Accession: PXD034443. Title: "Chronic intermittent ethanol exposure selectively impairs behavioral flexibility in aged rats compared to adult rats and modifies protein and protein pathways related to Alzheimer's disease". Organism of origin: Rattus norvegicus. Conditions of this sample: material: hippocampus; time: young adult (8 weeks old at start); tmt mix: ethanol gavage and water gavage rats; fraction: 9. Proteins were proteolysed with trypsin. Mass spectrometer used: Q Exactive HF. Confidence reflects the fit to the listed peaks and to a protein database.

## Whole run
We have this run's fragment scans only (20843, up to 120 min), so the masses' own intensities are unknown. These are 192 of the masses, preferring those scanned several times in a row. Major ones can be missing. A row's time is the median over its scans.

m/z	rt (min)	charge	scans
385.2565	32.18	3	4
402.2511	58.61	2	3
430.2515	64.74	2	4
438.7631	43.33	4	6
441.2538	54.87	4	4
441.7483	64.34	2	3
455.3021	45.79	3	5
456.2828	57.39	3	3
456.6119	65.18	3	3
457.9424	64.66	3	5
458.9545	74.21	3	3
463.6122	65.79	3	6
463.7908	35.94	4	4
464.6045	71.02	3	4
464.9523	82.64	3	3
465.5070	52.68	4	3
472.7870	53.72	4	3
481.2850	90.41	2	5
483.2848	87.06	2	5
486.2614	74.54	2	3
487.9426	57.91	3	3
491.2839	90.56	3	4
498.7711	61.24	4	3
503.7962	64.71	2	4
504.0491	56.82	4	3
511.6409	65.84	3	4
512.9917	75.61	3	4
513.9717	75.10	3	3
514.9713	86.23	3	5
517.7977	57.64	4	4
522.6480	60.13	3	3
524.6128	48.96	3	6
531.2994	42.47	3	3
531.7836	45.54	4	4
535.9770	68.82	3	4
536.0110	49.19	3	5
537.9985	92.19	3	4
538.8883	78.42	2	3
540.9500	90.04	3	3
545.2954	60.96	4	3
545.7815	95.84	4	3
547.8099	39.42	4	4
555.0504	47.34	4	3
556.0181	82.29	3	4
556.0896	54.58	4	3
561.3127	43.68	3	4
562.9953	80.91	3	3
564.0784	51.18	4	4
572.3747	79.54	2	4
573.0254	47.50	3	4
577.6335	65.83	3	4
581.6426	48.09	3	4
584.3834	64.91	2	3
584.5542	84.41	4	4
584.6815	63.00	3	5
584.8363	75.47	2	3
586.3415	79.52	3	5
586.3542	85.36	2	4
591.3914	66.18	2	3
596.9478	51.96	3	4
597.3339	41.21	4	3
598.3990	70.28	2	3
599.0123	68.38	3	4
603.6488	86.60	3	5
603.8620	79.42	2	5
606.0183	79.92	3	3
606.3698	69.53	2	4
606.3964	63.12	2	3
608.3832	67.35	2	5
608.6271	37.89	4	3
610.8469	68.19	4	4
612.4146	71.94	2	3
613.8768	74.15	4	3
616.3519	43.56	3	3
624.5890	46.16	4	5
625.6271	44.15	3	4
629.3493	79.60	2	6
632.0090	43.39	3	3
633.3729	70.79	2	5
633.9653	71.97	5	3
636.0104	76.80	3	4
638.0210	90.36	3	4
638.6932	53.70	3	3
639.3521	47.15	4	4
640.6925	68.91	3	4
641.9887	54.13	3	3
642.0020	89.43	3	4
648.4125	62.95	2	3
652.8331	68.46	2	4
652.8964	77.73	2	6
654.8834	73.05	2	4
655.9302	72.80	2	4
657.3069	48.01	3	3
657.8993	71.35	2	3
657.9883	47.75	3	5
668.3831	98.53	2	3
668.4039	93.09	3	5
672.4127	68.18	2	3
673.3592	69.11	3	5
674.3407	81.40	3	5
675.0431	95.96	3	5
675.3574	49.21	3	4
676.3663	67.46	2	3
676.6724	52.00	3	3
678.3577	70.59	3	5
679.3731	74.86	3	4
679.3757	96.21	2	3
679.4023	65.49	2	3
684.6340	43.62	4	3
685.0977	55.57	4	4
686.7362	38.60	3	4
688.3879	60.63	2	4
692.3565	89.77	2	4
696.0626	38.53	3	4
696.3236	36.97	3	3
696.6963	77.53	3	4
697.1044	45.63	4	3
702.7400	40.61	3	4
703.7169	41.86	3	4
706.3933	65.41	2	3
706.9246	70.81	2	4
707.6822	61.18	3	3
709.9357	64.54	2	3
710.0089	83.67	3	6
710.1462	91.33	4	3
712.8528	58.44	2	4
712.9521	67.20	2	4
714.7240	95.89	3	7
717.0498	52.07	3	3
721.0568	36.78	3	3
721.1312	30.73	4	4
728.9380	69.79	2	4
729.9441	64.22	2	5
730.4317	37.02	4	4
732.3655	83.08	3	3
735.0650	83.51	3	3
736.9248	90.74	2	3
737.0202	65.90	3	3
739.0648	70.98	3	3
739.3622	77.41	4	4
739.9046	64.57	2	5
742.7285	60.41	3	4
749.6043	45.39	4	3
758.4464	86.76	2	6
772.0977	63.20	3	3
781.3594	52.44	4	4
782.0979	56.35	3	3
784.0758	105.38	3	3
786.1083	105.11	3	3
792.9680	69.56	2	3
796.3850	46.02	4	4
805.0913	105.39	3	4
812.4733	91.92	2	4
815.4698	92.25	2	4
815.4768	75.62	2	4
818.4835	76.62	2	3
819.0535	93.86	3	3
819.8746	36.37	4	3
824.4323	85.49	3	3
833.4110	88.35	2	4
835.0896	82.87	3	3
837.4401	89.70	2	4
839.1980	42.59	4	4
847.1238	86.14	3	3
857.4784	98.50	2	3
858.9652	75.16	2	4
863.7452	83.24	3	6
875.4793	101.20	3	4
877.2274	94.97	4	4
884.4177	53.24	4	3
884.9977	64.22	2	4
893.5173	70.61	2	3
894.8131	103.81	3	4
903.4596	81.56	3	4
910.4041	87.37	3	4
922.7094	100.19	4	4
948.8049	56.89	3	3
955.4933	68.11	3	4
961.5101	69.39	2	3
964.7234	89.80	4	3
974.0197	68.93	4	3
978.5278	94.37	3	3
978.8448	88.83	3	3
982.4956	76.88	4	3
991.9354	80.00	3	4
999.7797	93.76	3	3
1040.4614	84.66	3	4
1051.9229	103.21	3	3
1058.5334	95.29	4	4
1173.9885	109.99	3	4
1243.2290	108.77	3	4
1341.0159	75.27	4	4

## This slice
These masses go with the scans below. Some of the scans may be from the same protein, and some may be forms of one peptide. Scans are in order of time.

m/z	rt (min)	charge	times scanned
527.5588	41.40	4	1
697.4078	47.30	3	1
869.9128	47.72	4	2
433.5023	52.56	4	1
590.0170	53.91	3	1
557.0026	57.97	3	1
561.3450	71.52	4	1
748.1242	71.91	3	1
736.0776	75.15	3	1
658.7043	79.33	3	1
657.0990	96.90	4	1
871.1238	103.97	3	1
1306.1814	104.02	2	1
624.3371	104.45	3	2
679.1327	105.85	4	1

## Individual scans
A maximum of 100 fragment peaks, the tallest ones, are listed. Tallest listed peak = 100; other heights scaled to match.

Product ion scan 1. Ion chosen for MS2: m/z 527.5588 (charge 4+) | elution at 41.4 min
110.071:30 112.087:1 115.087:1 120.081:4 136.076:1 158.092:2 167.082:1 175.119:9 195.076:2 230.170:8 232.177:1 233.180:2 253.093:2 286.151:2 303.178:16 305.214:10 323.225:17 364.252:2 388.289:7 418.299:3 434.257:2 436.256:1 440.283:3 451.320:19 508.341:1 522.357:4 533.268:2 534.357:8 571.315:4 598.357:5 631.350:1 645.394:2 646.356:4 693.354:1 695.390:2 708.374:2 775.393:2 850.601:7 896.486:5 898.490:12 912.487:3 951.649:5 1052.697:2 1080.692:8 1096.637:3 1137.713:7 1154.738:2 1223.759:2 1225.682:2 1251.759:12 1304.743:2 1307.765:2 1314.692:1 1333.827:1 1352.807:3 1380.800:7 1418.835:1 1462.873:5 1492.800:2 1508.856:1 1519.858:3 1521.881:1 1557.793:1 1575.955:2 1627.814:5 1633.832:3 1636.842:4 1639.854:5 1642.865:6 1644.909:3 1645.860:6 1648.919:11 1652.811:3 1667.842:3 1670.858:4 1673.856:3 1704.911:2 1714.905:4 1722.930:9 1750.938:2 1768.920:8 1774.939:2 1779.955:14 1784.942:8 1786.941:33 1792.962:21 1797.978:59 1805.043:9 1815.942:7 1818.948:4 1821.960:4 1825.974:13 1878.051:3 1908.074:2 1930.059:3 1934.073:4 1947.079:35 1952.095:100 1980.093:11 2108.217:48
Best match: (tmtpro)-LK(tmtpro)TEGNEQM(ox)K(tmtpro) picked at isotope +1
Certainty: good, 90%
Protein: Small glutamine-rich tetratricopeptide repeat-containing protein alpha (Sgta, O70593)
Peak labels: {"305.214": "tag ion", "418.299": "b1", "451.320": "y1", "534.357": "y2-CH4SO", "598.357": "y2", "850.601": "b2", "951.649": "b3", "1052.697": "a4", "1080.692": "b4", "1137.713": "b5", "1223.759": "a6", "1251.759": "b6", "1352.807": "a7", "1380.800": "b7", "1508.856": "b8"}

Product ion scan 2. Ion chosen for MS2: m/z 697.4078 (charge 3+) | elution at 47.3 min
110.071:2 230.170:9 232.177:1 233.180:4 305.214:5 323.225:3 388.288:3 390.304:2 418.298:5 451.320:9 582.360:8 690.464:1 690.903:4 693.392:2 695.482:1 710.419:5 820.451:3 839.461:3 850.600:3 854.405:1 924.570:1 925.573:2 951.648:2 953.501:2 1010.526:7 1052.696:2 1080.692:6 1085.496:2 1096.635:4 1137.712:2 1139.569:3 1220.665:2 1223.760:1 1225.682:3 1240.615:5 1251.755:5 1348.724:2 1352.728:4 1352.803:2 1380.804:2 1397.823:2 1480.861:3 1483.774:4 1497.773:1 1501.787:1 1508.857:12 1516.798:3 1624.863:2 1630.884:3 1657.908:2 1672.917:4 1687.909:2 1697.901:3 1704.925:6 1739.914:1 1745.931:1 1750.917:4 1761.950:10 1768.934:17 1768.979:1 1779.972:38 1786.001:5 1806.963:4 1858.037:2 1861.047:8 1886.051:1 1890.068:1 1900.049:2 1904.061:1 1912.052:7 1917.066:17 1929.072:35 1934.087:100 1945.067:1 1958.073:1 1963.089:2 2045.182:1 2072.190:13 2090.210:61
Best match: (tmtpro)-LK(tmtpro)TEGNEQMK(tmtpro)
Certainty: firm, 99%
Protein: Small glutamine-rich tetratricopeptide repeat-containing protein alpha (Sgta, O70593)
Peak labels: {"305.214": "tag ion", "390.304": "a1", "418.298": "b1", "451.320": "y1", "582.360": "y2", "690.903": "b7(2+)", "693.392": "y3-NH3", "710.419": "y3", "820.451": "b9(2+)", "839.461": "y4", "850.600": "b2", "951.648": "b3", "953.501": "y5", "1010.526": "y6", "1052.696": "a4", "1080.692": "b4", "1137.712": "b5", "1139.569": "y7", "1223.760": "a6", "1240.615": "y8", "1251.755": "b6", "1352.803": "a7", "1380.804": "b7", "1480.861": "a8", "1508.857": "b8", "1672.917": "y9", "2090.210": "precursor"}

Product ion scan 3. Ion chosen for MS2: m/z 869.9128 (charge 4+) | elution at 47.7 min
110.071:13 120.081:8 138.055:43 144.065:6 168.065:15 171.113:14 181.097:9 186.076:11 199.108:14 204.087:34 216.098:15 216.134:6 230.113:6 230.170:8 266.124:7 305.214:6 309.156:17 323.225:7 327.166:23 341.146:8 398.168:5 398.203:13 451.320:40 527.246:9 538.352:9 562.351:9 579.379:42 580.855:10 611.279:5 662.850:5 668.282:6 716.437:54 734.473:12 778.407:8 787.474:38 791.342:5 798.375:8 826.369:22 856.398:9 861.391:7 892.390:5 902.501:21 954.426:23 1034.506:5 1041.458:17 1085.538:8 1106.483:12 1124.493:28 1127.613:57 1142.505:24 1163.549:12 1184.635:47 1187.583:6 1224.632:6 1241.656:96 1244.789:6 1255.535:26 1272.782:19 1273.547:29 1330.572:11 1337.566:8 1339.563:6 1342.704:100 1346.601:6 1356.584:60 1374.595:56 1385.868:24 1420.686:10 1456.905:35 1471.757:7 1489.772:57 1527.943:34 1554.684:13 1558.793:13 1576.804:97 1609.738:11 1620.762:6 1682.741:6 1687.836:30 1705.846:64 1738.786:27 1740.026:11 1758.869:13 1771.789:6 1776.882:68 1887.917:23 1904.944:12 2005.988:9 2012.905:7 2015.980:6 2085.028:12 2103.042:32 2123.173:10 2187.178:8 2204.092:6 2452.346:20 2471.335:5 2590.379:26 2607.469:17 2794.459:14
Best match: TNSDSALHQSTMTPTQAESFTGGPQDAHQK(tmtpro)
Certainty: firm, 99%
Protein: CREB-regulated transcription coactivator 1 (Crtc1, Q157S1)
Peak labels: {"110.071": "H immonium", "120.081": "F immonium", "171.113": "TP-CO internal", "181.097": "TP-H2O internal", "199.108": "TP internal", "216.098": "b2", "230.113": "TQ internal", "266.124": "HQ internal", "305.214": "tag ion", "309.156": "PTQ-H2O internal", "327.166": "PTQ internal", "341.146": "PQD internal", "398.168": "GPQD internal", "398.203": "PTQA internal", "451.320": "y1", "527.246": "PTQAE internal", "562.351": "y2-NH3", "579.379": "y2", "662.850": "y10-H2O(2+)", "716.437": "y3", "787.474": "y4", "798.375": "a8", "826.369": "b8", "902.501": "y5", "954.426": "b9", "1041.458": "b10", "1124.493": "b11-H2O", "1127.613": "y7", "1142.505": "b11", "1184.635": "y8", "1224.632": "y9-NH3", "1241.656": "y9", "1255.535": "b12-H2O", "1273.547": "b12", "1342.704": "y10", "1346.601": "a13", "1356.584": "b13-H2O", "1374.595": "b13", "1471.757": "y11-H2O", "1489.772": "y11", "1554.684": "b15-H2O", "1558.793": "y12-H2O", "1576.804": "y12", "1682.741": "b16-H2O", "1687.836": "y13-H2O", "1705.846": "y13", "1758.869": "y14-H2O", "1771.789": "b17", "1776.882": "y14", "1887.917": "y15-NH3", "1904.944": "y15", "2005.988": "y16", "2085.028": "y17-H2O", "2103.042": "y17", "2204.092": "y18"}

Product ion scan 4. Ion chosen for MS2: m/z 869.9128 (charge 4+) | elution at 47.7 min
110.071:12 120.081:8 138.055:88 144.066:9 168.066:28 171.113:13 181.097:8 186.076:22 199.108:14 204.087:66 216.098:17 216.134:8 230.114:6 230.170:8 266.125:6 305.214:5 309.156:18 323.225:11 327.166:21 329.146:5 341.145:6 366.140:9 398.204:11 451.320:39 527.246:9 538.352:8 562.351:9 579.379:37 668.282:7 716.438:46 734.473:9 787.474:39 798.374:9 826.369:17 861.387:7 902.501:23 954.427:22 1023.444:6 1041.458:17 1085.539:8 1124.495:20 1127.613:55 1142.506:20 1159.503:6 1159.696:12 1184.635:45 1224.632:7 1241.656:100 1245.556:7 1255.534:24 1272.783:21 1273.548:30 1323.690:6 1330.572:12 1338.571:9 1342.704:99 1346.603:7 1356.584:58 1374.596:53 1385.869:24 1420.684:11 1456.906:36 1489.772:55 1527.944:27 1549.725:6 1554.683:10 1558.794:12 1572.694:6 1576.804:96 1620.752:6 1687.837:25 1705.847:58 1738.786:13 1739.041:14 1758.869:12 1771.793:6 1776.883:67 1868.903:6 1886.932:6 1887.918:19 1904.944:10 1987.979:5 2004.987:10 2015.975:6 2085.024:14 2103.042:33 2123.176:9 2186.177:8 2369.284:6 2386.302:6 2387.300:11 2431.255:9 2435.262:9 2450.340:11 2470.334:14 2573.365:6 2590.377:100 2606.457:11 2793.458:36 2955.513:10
The same precursor as scan 3 and at about the same time. Shared peaks include scan 3's y9, y10, y11, y12, y13, y14, y15 and y17.
Best match: TNSDSALHQSTMTPTQAESFTGGPQDAHQK(tmtpro)
Certainty: firm, 99%
Protein: CREB-regulated transcription coactivator 1 (Crtc1, Q157S1)
Peak labels: {"110.071": "H immonium", "120.081": "F immonium", "171.113": "TP-CO internal", "181.097": "TP-H2O internal", "199.108": "TP internal", "216.098": "b2", "230.114": "TQ internal", "266.125": "HQ internal", "305.214": "tag ion", "309.156": "PTQ-H2O internal", "327.166": "PTQ internal", "329.146": "QAE internal", "341.145": "PQD internal", "398.204": "PTQA internal", "451.320": "y1", "527.246": "PTQAE internal", "562.351": "y2-NH3", "579.379": "y2", "716.438": "y3", "787.474": "y4", "798.374": "a8", "826.369": "b8", "902.501": "y5", "954.427": "b9", "1023.444": "b10-H2O", "1041.458": "b10", "1124.495": "b11-H2O", "1127.613": "y7", "1142.506": "b11", "1184.635": "y8", "1224.632": "y9-NH3", "1241.656": "y9", "1245.556": "a12", "1255.534": "b12-H2O", "1273.548": "b12", "1342.704": "y10", "1346.603": "a13", "1356.584": "b13-H2O", "1374.596": "b13", "1489.772": "y11", "1554.683": "b15-H2O", "1558.794": "y12-H2O", "1572.694": "b15", "1576.804": "y12", "1687.837": "y13-H2O", "1705.847": "y13", "1758.869": "y14-H2O", "1771.793": "b17", "1776.883": "y14", "1886.932": "y15-H2O", "1887.918": "y15-NH3", "1904.944": "y15", "1987.979": "y16-H2O", "2085.024": "y17-H2O", "2103.042": "y17"}

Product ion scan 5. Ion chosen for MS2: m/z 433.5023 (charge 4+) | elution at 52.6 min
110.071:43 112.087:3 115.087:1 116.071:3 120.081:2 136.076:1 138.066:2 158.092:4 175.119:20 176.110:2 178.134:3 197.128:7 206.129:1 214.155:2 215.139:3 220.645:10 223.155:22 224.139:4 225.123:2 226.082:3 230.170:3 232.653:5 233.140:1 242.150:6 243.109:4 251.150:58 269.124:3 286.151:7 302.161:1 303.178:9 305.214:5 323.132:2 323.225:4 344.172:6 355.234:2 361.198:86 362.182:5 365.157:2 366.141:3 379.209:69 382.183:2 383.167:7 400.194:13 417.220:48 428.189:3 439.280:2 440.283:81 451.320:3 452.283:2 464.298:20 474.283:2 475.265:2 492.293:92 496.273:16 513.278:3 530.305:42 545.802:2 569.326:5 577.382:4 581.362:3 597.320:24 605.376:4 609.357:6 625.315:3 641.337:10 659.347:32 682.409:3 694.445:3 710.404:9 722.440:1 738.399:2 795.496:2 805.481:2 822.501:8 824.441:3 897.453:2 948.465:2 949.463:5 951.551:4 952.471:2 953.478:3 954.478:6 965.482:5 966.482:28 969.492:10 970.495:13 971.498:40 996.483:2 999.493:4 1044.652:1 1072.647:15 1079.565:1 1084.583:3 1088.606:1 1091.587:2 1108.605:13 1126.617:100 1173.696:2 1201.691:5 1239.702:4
Best match: (tmtpro)-HLQIIYEINQR
Certainty: firm, 99%
Protein: Glycogen phosphorylase, muscle form (Pygm, P09812)
Peak labels: {"110.071": "H immonium", "112.087": "R-NH3 immonium", "136.076": "Y immonium", "158.092": "y1-NH3", "175.119": "y1", "286.151": "y2-NH3", "303.178": "y2", "305.214": "tag ion", "355.234": "LQI internal", "400.194": "y3-NH3", "417.220": "y3", "513.278": "y4-NH3", "530.305": "y4", "641.337": "y5-H2O", "659.347": "y5", "1044.652": "a6", "1072.647": "b6", "1173.696": "a7", "1201.691": "b7"}

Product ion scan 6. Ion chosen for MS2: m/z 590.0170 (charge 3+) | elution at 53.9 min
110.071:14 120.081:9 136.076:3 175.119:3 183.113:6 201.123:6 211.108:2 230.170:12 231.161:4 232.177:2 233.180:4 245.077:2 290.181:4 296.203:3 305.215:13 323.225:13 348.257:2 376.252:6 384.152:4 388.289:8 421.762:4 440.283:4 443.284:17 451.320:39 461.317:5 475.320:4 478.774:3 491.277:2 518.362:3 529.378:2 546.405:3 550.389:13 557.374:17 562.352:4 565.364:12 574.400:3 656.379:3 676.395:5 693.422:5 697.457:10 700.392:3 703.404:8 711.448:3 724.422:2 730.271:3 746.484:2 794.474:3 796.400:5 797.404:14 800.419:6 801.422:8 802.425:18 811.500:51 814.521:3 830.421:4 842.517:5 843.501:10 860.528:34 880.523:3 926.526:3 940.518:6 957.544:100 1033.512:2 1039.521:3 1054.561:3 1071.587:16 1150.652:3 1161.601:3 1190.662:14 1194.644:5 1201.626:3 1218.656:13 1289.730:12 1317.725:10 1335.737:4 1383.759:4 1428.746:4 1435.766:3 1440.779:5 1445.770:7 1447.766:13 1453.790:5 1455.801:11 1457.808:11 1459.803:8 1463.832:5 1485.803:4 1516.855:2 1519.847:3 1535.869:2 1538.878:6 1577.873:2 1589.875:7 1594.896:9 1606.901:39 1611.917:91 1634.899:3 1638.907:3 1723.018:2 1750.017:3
Best match: (tmtpro)-RIPGNN(deam)NFVK(tmtpro)
Certainty: firm, 99%
Protein: Glycerol kinase (Gk, Q63060)
Peak labels: {"120.081": "F immonium", "231.161": "b1(2+)", "305.215": "tag ion", "384.152": "PGNN(deam) internal", "421.762": "b5(2+)", "451.320": "y1", "461.317": "b1", "546.405": "a2", "550.389": "y2", "557.374": "b2-NH3", "574.400": "b2", "697.457": "y3", "711.448": "b4-NH3", "794.474": "y4-NH3", "811.500": "y4", "814.521": "a5", "842.517": "b5", "926.526": "y5", "940.518": "b6-NH3", "957.544": "b6", "1054.561": "b7-NH3", "1071.587": "b7", "1190.662": "a8", "1194.644": "y8", "1201.626": "b8-NH3", "1218.656": "b8", "1289.730": "a9", "1317.725": "b9"}

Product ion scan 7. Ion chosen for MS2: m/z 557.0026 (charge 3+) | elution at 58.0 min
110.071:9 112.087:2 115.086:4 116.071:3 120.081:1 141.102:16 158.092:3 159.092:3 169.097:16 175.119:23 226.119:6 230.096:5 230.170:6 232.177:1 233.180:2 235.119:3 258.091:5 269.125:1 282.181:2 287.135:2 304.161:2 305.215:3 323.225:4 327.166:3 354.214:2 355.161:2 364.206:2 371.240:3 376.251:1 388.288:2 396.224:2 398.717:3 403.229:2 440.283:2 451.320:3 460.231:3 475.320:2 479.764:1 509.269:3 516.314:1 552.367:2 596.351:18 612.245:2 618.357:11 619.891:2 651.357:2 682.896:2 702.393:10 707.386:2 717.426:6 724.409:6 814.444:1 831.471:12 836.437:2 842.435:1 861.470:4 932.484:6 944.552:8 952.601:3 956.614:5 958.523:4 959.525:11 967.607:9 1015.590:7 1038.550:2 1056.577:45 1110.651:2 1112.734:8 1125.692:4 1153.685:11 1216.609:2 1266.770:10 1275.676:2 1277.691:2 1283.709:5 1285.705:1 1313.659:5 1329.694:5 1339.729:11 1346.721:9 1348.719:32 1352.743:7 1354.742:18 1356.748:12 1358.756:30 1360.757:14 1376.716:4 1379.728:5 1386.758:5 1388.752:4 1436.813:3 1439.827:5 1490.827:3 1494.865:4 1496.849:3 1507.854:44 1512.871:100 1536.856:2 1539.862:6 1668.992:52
Best match: (tmtpro)-K(tmtpro)TEWLVER
Certainty: good, 90%
Protein: Mitochondrial intermediate peptidase (Mipep, A0ABK0LY70)
Peak labels: {"112.087": "R-NH3 immonium", "158.092": "y1-NH3", "159.092": "W immonium", "175.119": "y1", "287.135": "y2-NH3", "304.161": "y2", "305.215": "tag ion", "403.229": "y3", "516.314": "y4", "702.393": "y5", "932.484": "y7", "967.607": "b3", "1125.692": "a4", "1153.685": "b4", "1266.770": "b5", "1668.992": "precursor"}

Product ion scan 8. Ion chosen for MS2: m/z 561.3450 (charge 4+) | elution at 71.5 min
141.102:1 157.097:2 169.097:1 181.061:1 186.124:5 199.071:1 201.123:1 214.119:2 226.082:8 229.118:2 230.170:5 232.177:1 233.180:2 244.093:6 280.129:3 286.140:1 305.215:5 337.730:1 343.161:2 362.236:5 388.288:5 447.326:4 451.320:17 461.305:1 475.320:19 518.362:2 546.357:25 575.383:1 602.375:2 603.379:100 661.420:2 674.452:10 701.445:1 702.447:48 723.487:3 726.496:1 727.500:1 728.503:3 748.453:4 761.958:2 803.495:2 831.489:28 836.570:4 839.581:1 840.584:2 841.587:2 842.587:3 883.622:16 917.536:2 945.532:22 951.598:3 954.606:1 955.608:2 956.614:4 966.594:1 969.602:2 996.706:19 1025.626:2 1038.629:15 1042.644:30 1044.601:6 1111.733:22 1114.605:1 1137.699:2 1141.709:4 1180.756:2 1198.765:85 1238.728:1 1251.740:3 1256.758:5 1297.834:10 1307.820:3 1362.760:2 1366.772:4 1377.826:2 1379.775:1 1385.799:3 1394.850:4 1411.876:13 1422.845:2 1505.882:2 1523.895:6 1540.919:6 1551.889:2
Best match: (tmtpro)-GLAGVENVSDLK(tmtpro)K(tmtpro)
Certainty: firm, 99%
Protein: Glycogen phosphorylase, muscle form (Pygm, P09812)
Peak labels: {"157.097": "GV internal", "186.124": "NV-CO internal", "201.123": "VE-CO internal", "214.119": "NV internal", "226.082": "EN-H2O internal", "229.118": "VE internal", "244.093": "EN internal", "286.140": "GVE internal", "305.215": "tag ion", "343.161": "VEN internal", "362.236": "b1", "447.326": "a2", "451.320": "y1", "475.320": "b2", "518.362": "a3", "546.357": "b3", "575.383": "a4", "603.379": "b4", "661.420": "DLK(tmtpro) internal", "674.452": "a5", "702.447": "b5", "748.453": "SDLK(tmtpro) internal", "761.958": "y8-H2O(2+)", "803.495": "a6", "831.489": "b6", "883.622": "y2", "917.536": "a7", "945.532": "b7", "996.706": "y3", "1044.601": "b8", "1111.733": "y4", "1114.605": "b9-NH3", "1180.756": "y5-H2O", "1198.765": "y5", "1297.834": "y6", "1394.850": "y7-NH3", "1411.876": "y7", "1523.895": "y8-NH3", "1540.919": "y8"}

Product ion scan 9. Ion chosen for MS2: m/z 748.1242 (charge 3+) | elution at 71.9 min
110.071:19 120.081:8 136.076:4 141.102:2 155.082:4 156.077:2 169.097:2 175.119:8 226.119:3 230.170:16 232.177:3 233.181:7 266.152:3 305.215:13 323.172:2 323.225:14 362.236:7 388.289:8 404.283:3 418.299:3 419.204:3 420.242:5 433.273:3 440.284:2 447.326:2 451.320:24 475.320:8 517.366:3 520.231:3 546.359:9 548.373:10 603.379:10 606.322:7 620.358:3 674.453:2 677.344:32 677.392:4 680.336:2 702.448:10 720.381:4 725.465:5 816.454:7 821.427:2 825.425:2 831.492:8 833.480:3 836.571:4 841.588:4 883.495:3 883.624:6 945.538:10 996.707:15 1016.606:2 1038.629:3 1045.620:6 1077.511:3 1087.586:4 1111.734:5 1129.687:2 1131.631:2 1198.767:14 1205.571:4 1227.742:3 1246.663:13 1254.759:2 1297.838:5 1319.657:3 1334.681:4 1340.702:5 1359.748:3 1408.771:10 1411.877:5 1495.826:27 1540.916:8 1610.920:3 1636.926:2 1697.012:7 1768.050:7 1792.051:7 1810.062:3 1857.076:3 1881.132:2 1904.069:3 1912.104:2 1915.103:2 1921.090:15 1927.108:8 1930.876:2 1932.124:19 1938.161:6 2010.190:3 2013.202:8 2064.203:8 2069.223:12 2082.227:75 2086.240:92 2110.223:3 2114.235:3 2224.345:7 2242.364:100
Same neutral mass as scan 8, at another charge and at about the same time. Shared peaks include that scan's y1, y2, y3, y4, y5, y6, y7 and y8.
Best match: (tmtpro)-GLAGVENVSDLK(tmtpro)K(tmtpro)
Certainty: firm, 99%
Protein: Glycogen phosphorylase, muscle form (Pygm, P09812)
Peak labels: {"305.215": "tag ion", "362.236": "b1", "447.326": "a2", "451.320": "y1", "475.320": "b2", "546.359": "b3", "603.379": "b4", "674.453": "a5", "702.448": "b5", "831.492": "b6", "883.624": "y2", "945.538": "b7", "996.707": "y3", "1111.734": "y4", "1131.631": "b9", "1198.767": "y5", "1246.663": "b10", "1297.838": "y6", "1359.748": "b11", "1411.877": "y7", "1540.916": "y8", "1697.012": "y10", "1768.050": "y11", "1792.051": "b12", "1881.132": "y12", "2242.364": "precursor"}

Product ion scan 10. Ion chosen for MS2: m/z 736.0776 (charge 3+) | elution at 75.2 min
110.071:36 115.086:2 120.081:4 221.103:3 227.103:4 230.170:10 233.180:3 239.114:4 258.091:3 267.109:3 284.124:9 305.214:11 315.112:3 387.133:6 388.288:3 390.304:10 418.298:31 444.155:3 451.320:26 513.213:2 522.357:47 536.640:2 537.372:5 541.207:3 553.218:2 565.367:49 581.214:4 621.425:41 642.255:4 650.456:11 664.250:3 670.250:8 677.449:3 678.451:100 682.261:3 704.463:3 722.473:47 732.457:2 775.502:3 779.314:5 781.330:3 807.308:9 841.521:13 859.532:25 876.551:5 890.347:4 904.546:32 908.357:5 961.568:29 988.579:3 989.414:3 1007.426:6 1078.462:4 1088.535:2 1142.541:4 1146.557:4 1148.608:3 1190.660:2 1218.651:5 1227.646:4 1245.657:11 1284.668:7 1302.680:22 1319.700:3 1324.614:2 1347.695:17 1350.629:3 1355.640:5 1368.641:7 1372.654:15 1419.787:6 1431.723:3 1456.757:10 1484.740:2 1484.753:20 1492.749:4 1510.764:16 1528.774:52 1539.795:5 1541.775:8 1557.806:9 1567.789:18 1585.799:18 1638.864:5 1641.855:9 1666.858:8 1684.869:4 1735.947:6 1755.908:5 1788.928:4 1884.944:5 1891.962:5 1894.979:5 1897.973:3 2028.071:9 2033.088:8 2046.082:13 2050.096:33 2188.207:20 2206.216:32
Best match: (tmtpro)-LFLPEGPC(cam)EHTVAK(tmtpro)
Certainty: firm, 99%
Protein: SKI2 subunit of superkiller complex (Skic2, A0ABK0KVJ4)
Peak labels: {"110.071": "H immonium", "120.081": "F immonium", "221.103": "HT-H2O internal", "227.103": "PE internal", "239.114": "HT internal", "258.091": "PC(cam) internal", "267.109": "EH internal", "284.124": "PEG internal", "305.214": "tag ion", "315.112": "GPC(cam) internal", "387.133": "PC(cam)E internal", "390.304": "a1", "418.298": "b1", "444.155": "EGPC(cam) internal", "451.320": "y1", "522.357": "y2", "537.372": "a2", "541.207": "PEGPC(cam) internal", "565.367": "b2", "621.425": "y3", "650.456": "a3", "670.250": "PEGPC(cam)E internal", "678.451": "b3", "704.463": "y4-H2O", "722.473": "y4", "775.502": "b4", "841.521": "y5-H2O", "859.532": "y5", "876.551": "a5", "904.546": "b5", "961.568": "b6", "988.579": "y6", "1148.608": "y7", "1190.660": "a8", "1218.651": "b8", "1227.646": "y8-H2O", "1245.657": "y8", "1284.668": "y9-H2O", "1302.680": "y9", "1319.700": "a9", "1347.695": "b9", "1431.723": "y10", "1456.757": "a10", "1484.753": "b10", "1510.764": "y11-H2O", "1528.774": "y11", "1557.806": "a11", "1567.789": "b11-H2O", "1585.799": "b11", "1641.855": "y12", "1666.858": "b12-H2O", "1684.869": "b12", "1755.908": "b13", "1788.928": "y13", "2206.216": "precursor"}

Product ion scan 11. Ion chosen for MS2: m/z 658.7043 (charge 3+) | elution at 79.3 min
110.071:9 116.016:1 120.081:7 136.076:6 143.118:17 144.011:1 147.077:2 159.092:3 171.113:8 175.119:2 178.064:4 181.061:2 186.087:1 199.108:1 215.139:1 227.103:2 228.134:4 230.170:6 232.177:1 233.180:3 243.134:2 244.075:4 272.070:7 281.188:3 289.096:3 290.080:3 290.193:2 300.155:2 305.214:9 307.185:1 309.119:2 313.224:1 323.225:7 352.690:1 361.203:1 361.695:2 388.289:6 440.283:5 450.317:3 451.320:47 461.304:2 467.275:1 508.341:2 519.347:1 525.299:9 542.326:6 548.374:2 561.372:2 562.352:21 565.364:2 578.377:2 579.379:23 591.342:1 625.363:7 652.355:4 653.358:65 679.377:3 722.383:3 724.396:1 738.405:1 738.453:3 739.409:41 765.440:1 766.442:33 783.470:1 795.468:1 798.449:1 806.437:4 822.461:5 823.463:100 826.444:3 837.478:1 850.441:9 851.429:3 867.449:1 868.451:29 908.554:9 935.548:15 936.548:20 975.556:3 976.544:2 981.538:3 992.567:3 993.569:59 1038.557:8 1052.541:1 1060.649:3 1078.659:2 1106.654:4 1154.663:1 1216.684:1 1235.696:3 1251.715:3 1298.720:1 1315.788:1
Best match: (tmtpro)-YGQLGLGIEC(cam)QK(tmtpro)
Certainty: firm, 99%
Protein: Probable E3 ubiquitin-protein ligase HERC4 (Herc4, Q5PQN1)
Peak labels: {"136.076": "Y immonium", "143.118": "LG-CO internal", "171.113": "LG internal", "186.087": "GQ internal", "215.139": "IE-CO internal", "228.134": "GLG internal", "243.134": "IE internal", "272.070": "EC(cam)-H2O internal", "289.096": "C(cam)Q internal", "290.080": "EC(cam) internal", "290.193": "y2(2+)", "300.155": "GIE internal", "305.214": "tag ion", "361.695": "y3-NH3(2+)", "440.283": "a1", "451.320": "y1", "525.299": "b2", "561.372": "y2-H2O", "562.352": "y2-NH3", "579.379": "y2", "625.363": "a3", "653.358": "b3", "722.383": "y3-NH3", "739.409": "y3", "766.442": "b4", "795.468": "a5", "806.437": "b5-NH3", "823.463": "b5", "850.441": "y4-H2O", "851.429": "y4-NH3", "868.451": "y4", "908.554": "a6", "936.548": "b6", "975.556": "b7-H2O", "976.544": "b7-NH3", "981.538": "y5", "993.569": "b7", "1038.557": "y6", "1078.659": "a8", "1106.654": "b8", "1235.696": "b9"}

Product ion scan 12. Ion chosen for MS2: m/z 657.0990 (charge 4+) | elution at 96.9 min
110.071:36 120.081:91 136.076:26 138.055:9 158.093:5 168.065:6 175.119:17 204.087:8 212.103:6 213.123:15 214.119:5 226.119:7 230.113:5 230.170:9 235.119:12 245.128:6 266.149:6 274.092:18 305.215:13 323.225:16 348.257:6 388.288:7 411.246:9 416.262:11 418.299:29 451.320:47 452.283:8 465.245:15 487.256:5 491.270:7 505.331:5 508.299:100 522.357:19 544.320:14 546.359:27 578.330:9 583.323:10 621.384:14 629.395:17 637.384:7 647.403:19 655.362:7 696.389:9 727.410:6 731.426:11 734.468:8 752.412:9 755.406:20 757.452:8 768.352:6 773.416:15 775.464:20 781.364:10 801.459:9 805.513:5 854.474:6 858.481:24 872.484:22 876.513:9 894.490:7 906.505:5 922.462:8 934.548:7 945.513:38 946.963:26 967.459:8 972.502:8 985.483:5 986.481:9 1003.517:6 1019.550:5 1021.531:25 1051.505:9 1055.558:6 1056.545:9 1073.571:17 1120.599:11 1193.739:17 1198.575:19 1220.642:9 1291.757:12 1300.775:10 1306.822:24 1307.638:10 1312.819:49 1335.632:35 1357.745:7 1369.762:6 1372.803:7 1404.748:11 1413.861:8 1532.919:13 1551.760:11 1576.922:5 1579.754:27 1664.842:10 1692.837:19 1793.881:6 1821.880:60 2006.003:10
Best match: (tmtpro)-IQTQMDVVNAFQSGGSIQGALR picked at isotope +1
Certainty: firm, 98%
Protein: Calcium-transporting ATPase (Atp2b1, A6IG74)
Peak labels: {"120.081": "F immonium", "158.093": "y1-NH3", "175.119": "y1", "305.215": "tag ion", "416.262": "y4", "418.299": "b1", "544.320": "y5", "546.359": "b2", "629.395": "b3-H2O", "647.403": "b3", "727.410": "y7-NH3", "757.452": "b4-H2O", "775.464": "b4", "801.459": "y8", "858.481": "y9", "906.505": "b5", "945.513": "y10", "1003.517": "b6-H2O", "1021.531": "b6", "1055.558": "y11-H2O", "1056.545": "y11-NH3", "1073.571": "y11", "1120.599": "b7", "1220.642": "y12", "1404.748": "b10"}

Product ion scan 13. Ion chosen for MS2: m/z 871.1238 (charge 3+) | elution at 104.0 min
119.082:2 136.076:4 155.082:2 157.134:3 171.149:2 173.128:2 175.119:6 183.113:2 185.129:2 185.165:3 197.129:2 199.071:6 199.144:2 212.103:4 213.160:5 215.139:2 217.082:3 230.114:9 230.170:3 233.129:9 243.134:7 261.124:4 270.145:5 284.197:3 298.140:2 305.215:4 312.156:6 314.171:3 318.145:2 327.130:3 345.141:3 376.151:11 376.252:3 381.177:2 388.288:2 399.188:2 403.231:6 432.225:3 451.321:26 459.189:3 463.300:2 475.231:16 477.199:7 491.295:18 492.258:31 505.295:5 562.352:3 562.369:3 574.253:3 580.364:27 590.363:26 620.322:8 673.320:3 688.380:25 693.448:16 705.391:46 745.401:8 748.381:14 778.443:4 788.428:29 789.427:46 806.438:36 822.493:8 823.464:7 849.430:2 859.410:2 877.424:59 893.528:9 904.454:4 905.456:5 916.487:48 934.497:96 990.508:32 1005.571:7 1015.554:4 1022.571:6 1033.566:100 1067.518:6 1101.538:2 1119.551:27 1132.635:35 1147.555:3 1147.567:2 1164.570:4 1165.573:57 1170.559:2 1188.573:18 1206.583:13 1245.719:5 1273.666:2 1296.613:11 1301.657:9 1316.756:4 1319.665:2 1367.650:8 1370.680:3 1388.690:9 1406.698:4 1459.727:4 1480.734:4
Best match: (tmtpro)-WVDTQVVLAMPYDTPVPGYR
Certainty: firm, 99%
Protein: Glycogen phosphorylase, muscle form (Pygm, P09812)
Peak labels: {"136.076": "Y immonium", "155.082": "PG internal", "157.134": "LA-CO internal", "171.149": "VV-CO internal", "175.119": "y1", "185.129": "LA internal", "185.165": "VL-CO internal", "197.129": "PV internal", "199.071": "DT-H2O internal", "199.144": "VV internal", "212.103": "TQ-H2O internal", "213.160": "VL internal", "217.082": "DT internal", "230.114": "TQ internal", "233.129": "PY-CO internal", "261.124": "PY internal", "284.197": "VLA internal", "305.215": "tag ion", "318.145": "PGY internal", "327.130": "DTQ-H2O internal", "345.141": "DTQ internal", "376.151": "PYD internal", "463.300": "a1", "475.231": "y4-NH3", "477.199": "PYDT internal", "491.295": "b1", "492.258": "y4", "562.369": "a2", "574.253": "PYDTP internal", "590.363": "b2", "673.320": "PYDTPV internal", "688.380": "y6", "705.391": "b3", "778.443": "a4", "788.428": "b4-H2O", "789.427": "y7", "806.438": "b4", "904.454": "y8", "916.487": "b5-H2O", "934.497": "b5", "1005.571": "a6", "1015.554": "b6-H2O", "1033.566": "b6", "1067.518": "y9", "1132.635": "b7", "1164.570": "y10", "1245.719": "b8", "1316.756": "b9"}

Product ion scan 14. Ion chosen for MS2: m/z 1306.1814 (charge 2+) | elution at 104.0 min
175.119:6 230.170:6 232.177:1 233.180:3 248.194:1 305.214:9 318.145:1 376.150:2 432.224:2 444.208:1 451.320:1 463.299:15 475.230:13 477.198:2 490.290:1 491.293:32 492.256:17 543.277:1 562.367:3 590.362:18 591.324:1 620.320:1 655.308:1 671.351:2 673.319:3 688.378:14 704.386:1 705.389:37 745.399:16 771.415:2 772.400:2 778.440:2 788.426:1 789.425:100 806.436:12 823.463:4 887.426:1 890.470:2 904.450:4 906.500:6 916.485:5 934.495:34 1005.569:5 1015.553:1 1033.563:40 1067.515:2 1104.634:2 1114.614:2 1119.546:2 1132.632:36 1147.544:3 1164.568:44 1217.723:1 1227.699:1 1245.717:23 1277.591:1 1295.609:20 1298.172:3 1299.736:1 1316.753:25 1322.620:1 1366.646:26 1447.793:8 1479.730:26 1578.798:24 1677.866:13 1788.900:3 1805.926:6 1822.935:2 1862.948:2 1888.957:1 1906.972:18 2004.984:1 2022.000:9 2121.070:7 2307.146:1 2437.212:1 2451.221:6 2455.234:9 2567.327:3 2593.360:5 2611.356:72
Same neutral mass as scan 13, in a different charge state and at about the same time. Recurring here: scan 13's b9, y1, y4, y6, y7, y8, y9 and y10.
Best match: (tmtpro)-WVDTQVVLAMPYDTPVPGYR
Certainty: firm, 99%
Protein: Glycogen phosphorylase, muscle form (Pygm, P09812)
Peak labels: {"175.119": "y1", "305.214": "tag ion", "318.145": "PGY internal", "376.150": "PYD internal", "444.208": "VDTQ internal", "463.299": "a1", "475.230": "y4-NH3", "477.198": "PYDT internal", "491.293": "b1", "492.256": "y4", "562.367": "a2", "590.362": "b2", "591.324": "y5", "671.351": "y6-NH3", "673.319": "PYDTPV internal", "688.378": "y6", "705.389": "b3", "771.415": "y7-H2O", "772.400": "y7-NH3", "778.440": "a4", "788.426": "b4-H2O", "789.425": "y7", "806.436": "b4", "887.426": "y8-NH3", "904.450": "y8", "906.500": "a5", "916.485": "b5-H2O", "934.495": "b5", "1005.569": "a6", "1015.553": "b6-H2O", "1033.563": "b6", "1067.515": "y9", "1104.634": "a7", "1114.614": "b7-H2O", "1132.632": "b7", "1147.544": "y10-NH3", "1164.568": "y10", "1217.723": "a8", "1227.699": "b8-H2O", "1245.717": "b8", "1277.591": "y11-H2O", "1295.609": "y11", "1299.736": "b9-NH3", "1316.753": "b9", "1366.646": "y12", "1447.793": "b10", "1479.730": "y13", "1578.798": "y14", "1677.866": "y15", "1788.900": "y16-NH3", "1805.926": "y16", "1822.935": "b13", "1888.957": "y17-H2O", "1906.972": "y17", "2004.984": "y18-NH3", "2022.000": "y18", "2121.070": "y19", "2611.356": "precursor"}

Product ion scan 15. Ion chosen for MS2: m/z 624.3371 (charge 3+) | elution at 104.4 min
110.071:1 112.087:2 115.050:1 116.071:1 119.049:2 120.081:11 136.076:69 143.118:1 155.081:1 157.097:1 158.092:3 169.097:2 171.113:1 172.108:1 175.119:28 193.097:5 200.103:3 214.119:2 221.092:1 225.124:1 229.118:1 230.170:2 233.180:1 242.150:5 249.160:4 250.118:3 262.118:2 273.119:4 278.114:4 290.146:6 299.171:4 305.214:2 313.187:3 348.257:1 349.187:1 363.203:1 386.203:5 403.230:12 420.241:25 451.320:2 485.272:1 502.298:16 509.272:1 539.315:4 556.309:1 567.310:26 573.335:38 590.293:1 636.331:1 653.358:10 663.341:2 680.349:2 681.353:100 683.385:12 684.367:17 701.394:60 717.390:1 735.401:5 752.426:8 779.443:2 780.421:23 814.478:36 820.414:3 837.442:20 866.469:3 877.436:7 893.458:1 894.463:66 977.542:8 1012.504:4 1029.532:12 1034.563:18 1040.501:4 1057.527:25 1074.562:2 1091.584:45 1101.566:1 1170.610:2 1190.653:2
Best match: (tmtpro)-DFNVGGYIQAVLDR
Certainty: firm, 99%
Protein: Glycogen phosphorylase, muscle form (Pygm, P09812)
Peak labels: {"112.087": "R-NH3 immonium", "115.050": "GG internal", "120.081": "F immonium", "136.076": "Y immonium", "143.118": "AV-CO internal", "157.097": "VG internal", "158.092": "y1-NH3", "171.113": "AV internal", "172.108": "QA-CO internal", "175.119": "y1", "193.097": "GY-CO internal", "200.103": "QA internal", "214.119": "NV internal", "221.092": "GY internal", "229.118": "LD internal", "242.150": "IQ internal", "262.118": "FN internal", "273.119": "y2-NH3", "278.114": "GGY internal", "290.146": "y2", "299.171": "QAV internal", "305.214": "tag ion", "313.187": "IQA internal", "386.203": "y3-NH3", "403.230": "y3", "420.241": "b1", "485.272": "y4-NH3", "502.298": "y4", "509.272": "y9-NH3(2+)", "539.315": "a2", "556.309": "y5-NH3", "567.310": "b2", "573.335": "y5", "653.358": "a3", "663.341": "b3-H2O", "681.353": "b3", "683.385": "y6-H2O", "684.367": "y6-NH3", "701.394": "y6", "752.426": "a4", "780.421": "b4", "814.478": "y7", "820.414": "b5-NH3", "837.442": "b5", "866.469": "a6", "877.436": "b6-NH3", "894.463": "b6", "977.542": "y8", "1029.532": "a7", "1034.563": "y9", "1040.501": "b7-NH3", "1057.527": "b7", "1074.562": "y10-NH3", "1091.584": "y10", "1170.610": "b8", "1190.653": "y11"}

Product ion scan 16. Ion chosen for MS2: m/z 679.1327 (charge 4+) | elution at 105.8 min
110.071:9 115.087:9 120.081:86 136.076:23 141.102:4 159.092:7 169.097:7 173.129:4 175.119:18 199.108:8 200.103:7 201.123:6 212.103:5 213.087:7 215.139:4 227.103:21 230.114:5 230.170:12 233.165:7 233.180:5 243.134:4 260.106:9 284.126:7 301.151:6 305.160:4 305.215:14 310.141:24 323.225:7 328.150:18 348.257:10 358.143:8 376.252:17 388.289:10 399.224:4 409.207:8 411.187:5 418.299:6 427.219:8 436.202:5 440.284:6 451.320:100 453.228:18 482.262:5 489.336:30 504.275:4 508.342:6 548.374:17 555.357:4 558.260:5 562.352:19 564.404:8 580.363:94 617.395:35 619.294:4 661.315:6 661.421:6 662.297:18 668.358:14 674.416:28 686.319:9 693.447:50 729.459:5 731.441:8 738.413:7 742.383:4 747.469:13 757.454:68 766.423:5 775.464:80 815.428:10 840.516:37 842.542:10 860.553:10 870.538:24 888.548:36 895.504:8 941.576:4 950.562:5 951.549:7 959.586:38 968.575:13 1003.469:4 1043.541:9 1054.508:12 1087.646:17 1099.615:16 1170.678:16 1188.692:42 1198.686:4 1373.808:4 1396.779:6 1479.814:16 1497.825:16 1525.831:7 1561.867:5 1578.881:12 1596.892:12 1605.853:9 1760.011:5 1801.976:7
Best match: (tmtpro)-ALQGTIAQTPETVMQFLEK(tmtpro)
Certainty: firm, 99%
Protein: Mitochondrial intermediate peptidase (Mipep, A0ABK0LY70)
Peak labels: {"120.081": "F immonium", "173.129": "TV-CO internal", "199.108": "TP internal", "200.103": "AQ internal", "201.123": "TV internal", "212.103": "QT-H2O internal", "215.139": "TI internal", "227.103": "PE internal", "230.114": "QT internal", "243.134": "LE internal", "260.106": "MQ internal", "301.151": "AQT internal", "305.215": "tag ion", "310.141": "TPE-H2O internal", "328.150": "TPE internal", "348.257": "a1", "376.252": "b1", "427.219": "PETV internal", "451.320": "y1", "489.336": "b2", "558.260": "PETVM internal", "562.352": "y2-H2O", "580.363": "y2", "617.395": "b3", "674.416": "b4", "686.319": "PETVMQ internal", "693.447": "y3", "747.469": "a5", "757.454": "b5-H2O", "775.464": "b5", "840.516": "y4", "860.553": "a6", "870.538": "b6-H2O", "888.548": "b6", "941.576": "b7-H2O", "950.562": "y5-H2O", "951.549": "y5-NH3", "959.586": "b7", "968.575": "y5", "1087.646": "b8", "1099.615": "y6", "1170.678": "b9-H2O", "1188.692": "b9", "1198.686": "y7", "1396.779": "b11-H2O", "1497.825": "b12-H2O", "1525.831": "y10", "1596.892": "b13-H2O"}

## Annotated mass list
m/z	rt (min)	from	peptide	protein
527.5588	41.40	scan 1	(tmtpro)-LK(tmtpro)TEGNEQM(ox)K(tmtpro) picked at isotope +1	Sgta
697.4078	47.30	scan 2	(tmtpro)-LK(tmtpro)TEGNEQMK(tmtpro)	Sgta
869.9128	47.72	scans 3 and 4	TNSDSALHQSTMTPTQAESFTGGPQDAHQK(tmtpro)	Crtc1
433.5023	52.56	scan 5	(tmtpro)-HLQIIYEINQR	Pygm
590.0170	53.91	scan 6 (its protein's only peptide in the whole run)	(tmtpro)-RIPGNN(deam)NFVK(tmtpro)	Gk (rests on one peptide)
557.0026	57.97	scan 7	(tmtpro)-K(tmtpro)TEWLVER	Mipep
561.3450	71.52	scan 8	(tmtpro)-GLAGVENVSDLK(tmtpro)K(tmtpro)	Pygm
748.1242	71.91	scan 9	(tmtpro)-GLAGVENVSDLK(tmtpro)K(tmtpro)	Pygm
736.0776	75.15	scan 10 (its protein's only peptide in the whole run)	(tmtpro)-LFLPEGPC(cam)EHTVAK(tmtpro)	Skic2 (rests on one peptide)
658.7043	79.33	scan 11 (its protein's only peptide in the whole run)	(tmtpro)-YGQLGLGIEC(cam)QK(tmtpro)	Herc4 (rests on one peptide)
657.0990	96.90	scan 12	(tmtpro)-IQTQMDVVNAFQSGGSIQGALR picked at isotope +1	Atp2b1
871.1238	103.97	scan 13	(tmtpro)-WVDTQVVLAMPYDTPVPGYR	Pygm
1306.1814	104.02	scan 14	(tmtpro)-WVDTQVVLAMPYDTPVPGYR	Pygm
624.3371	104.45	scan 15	(tmtpro)-DFNVGGYIQAVLDR	Pygm
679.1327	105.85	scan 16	(tmtpro)-ALQGTIAQTPETVMQFLEK(tmtpro)	Mipep

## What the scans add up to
- Scans 5, 8, 9, 13, 14 and 15: 4 peptides of Glycogen phosphorylase, muscle form (Pygm, P09812). These scans cover residues 18-30, 216-235, 257-270 and 400-410 of its 842 residues.
- Scans 7 and 16: 2 peptides of Mitochondrial intermediate peptidase (Mipep, A0ABK0LY70). These scans cover residues 164-171 and 382-400 of its 790 residues.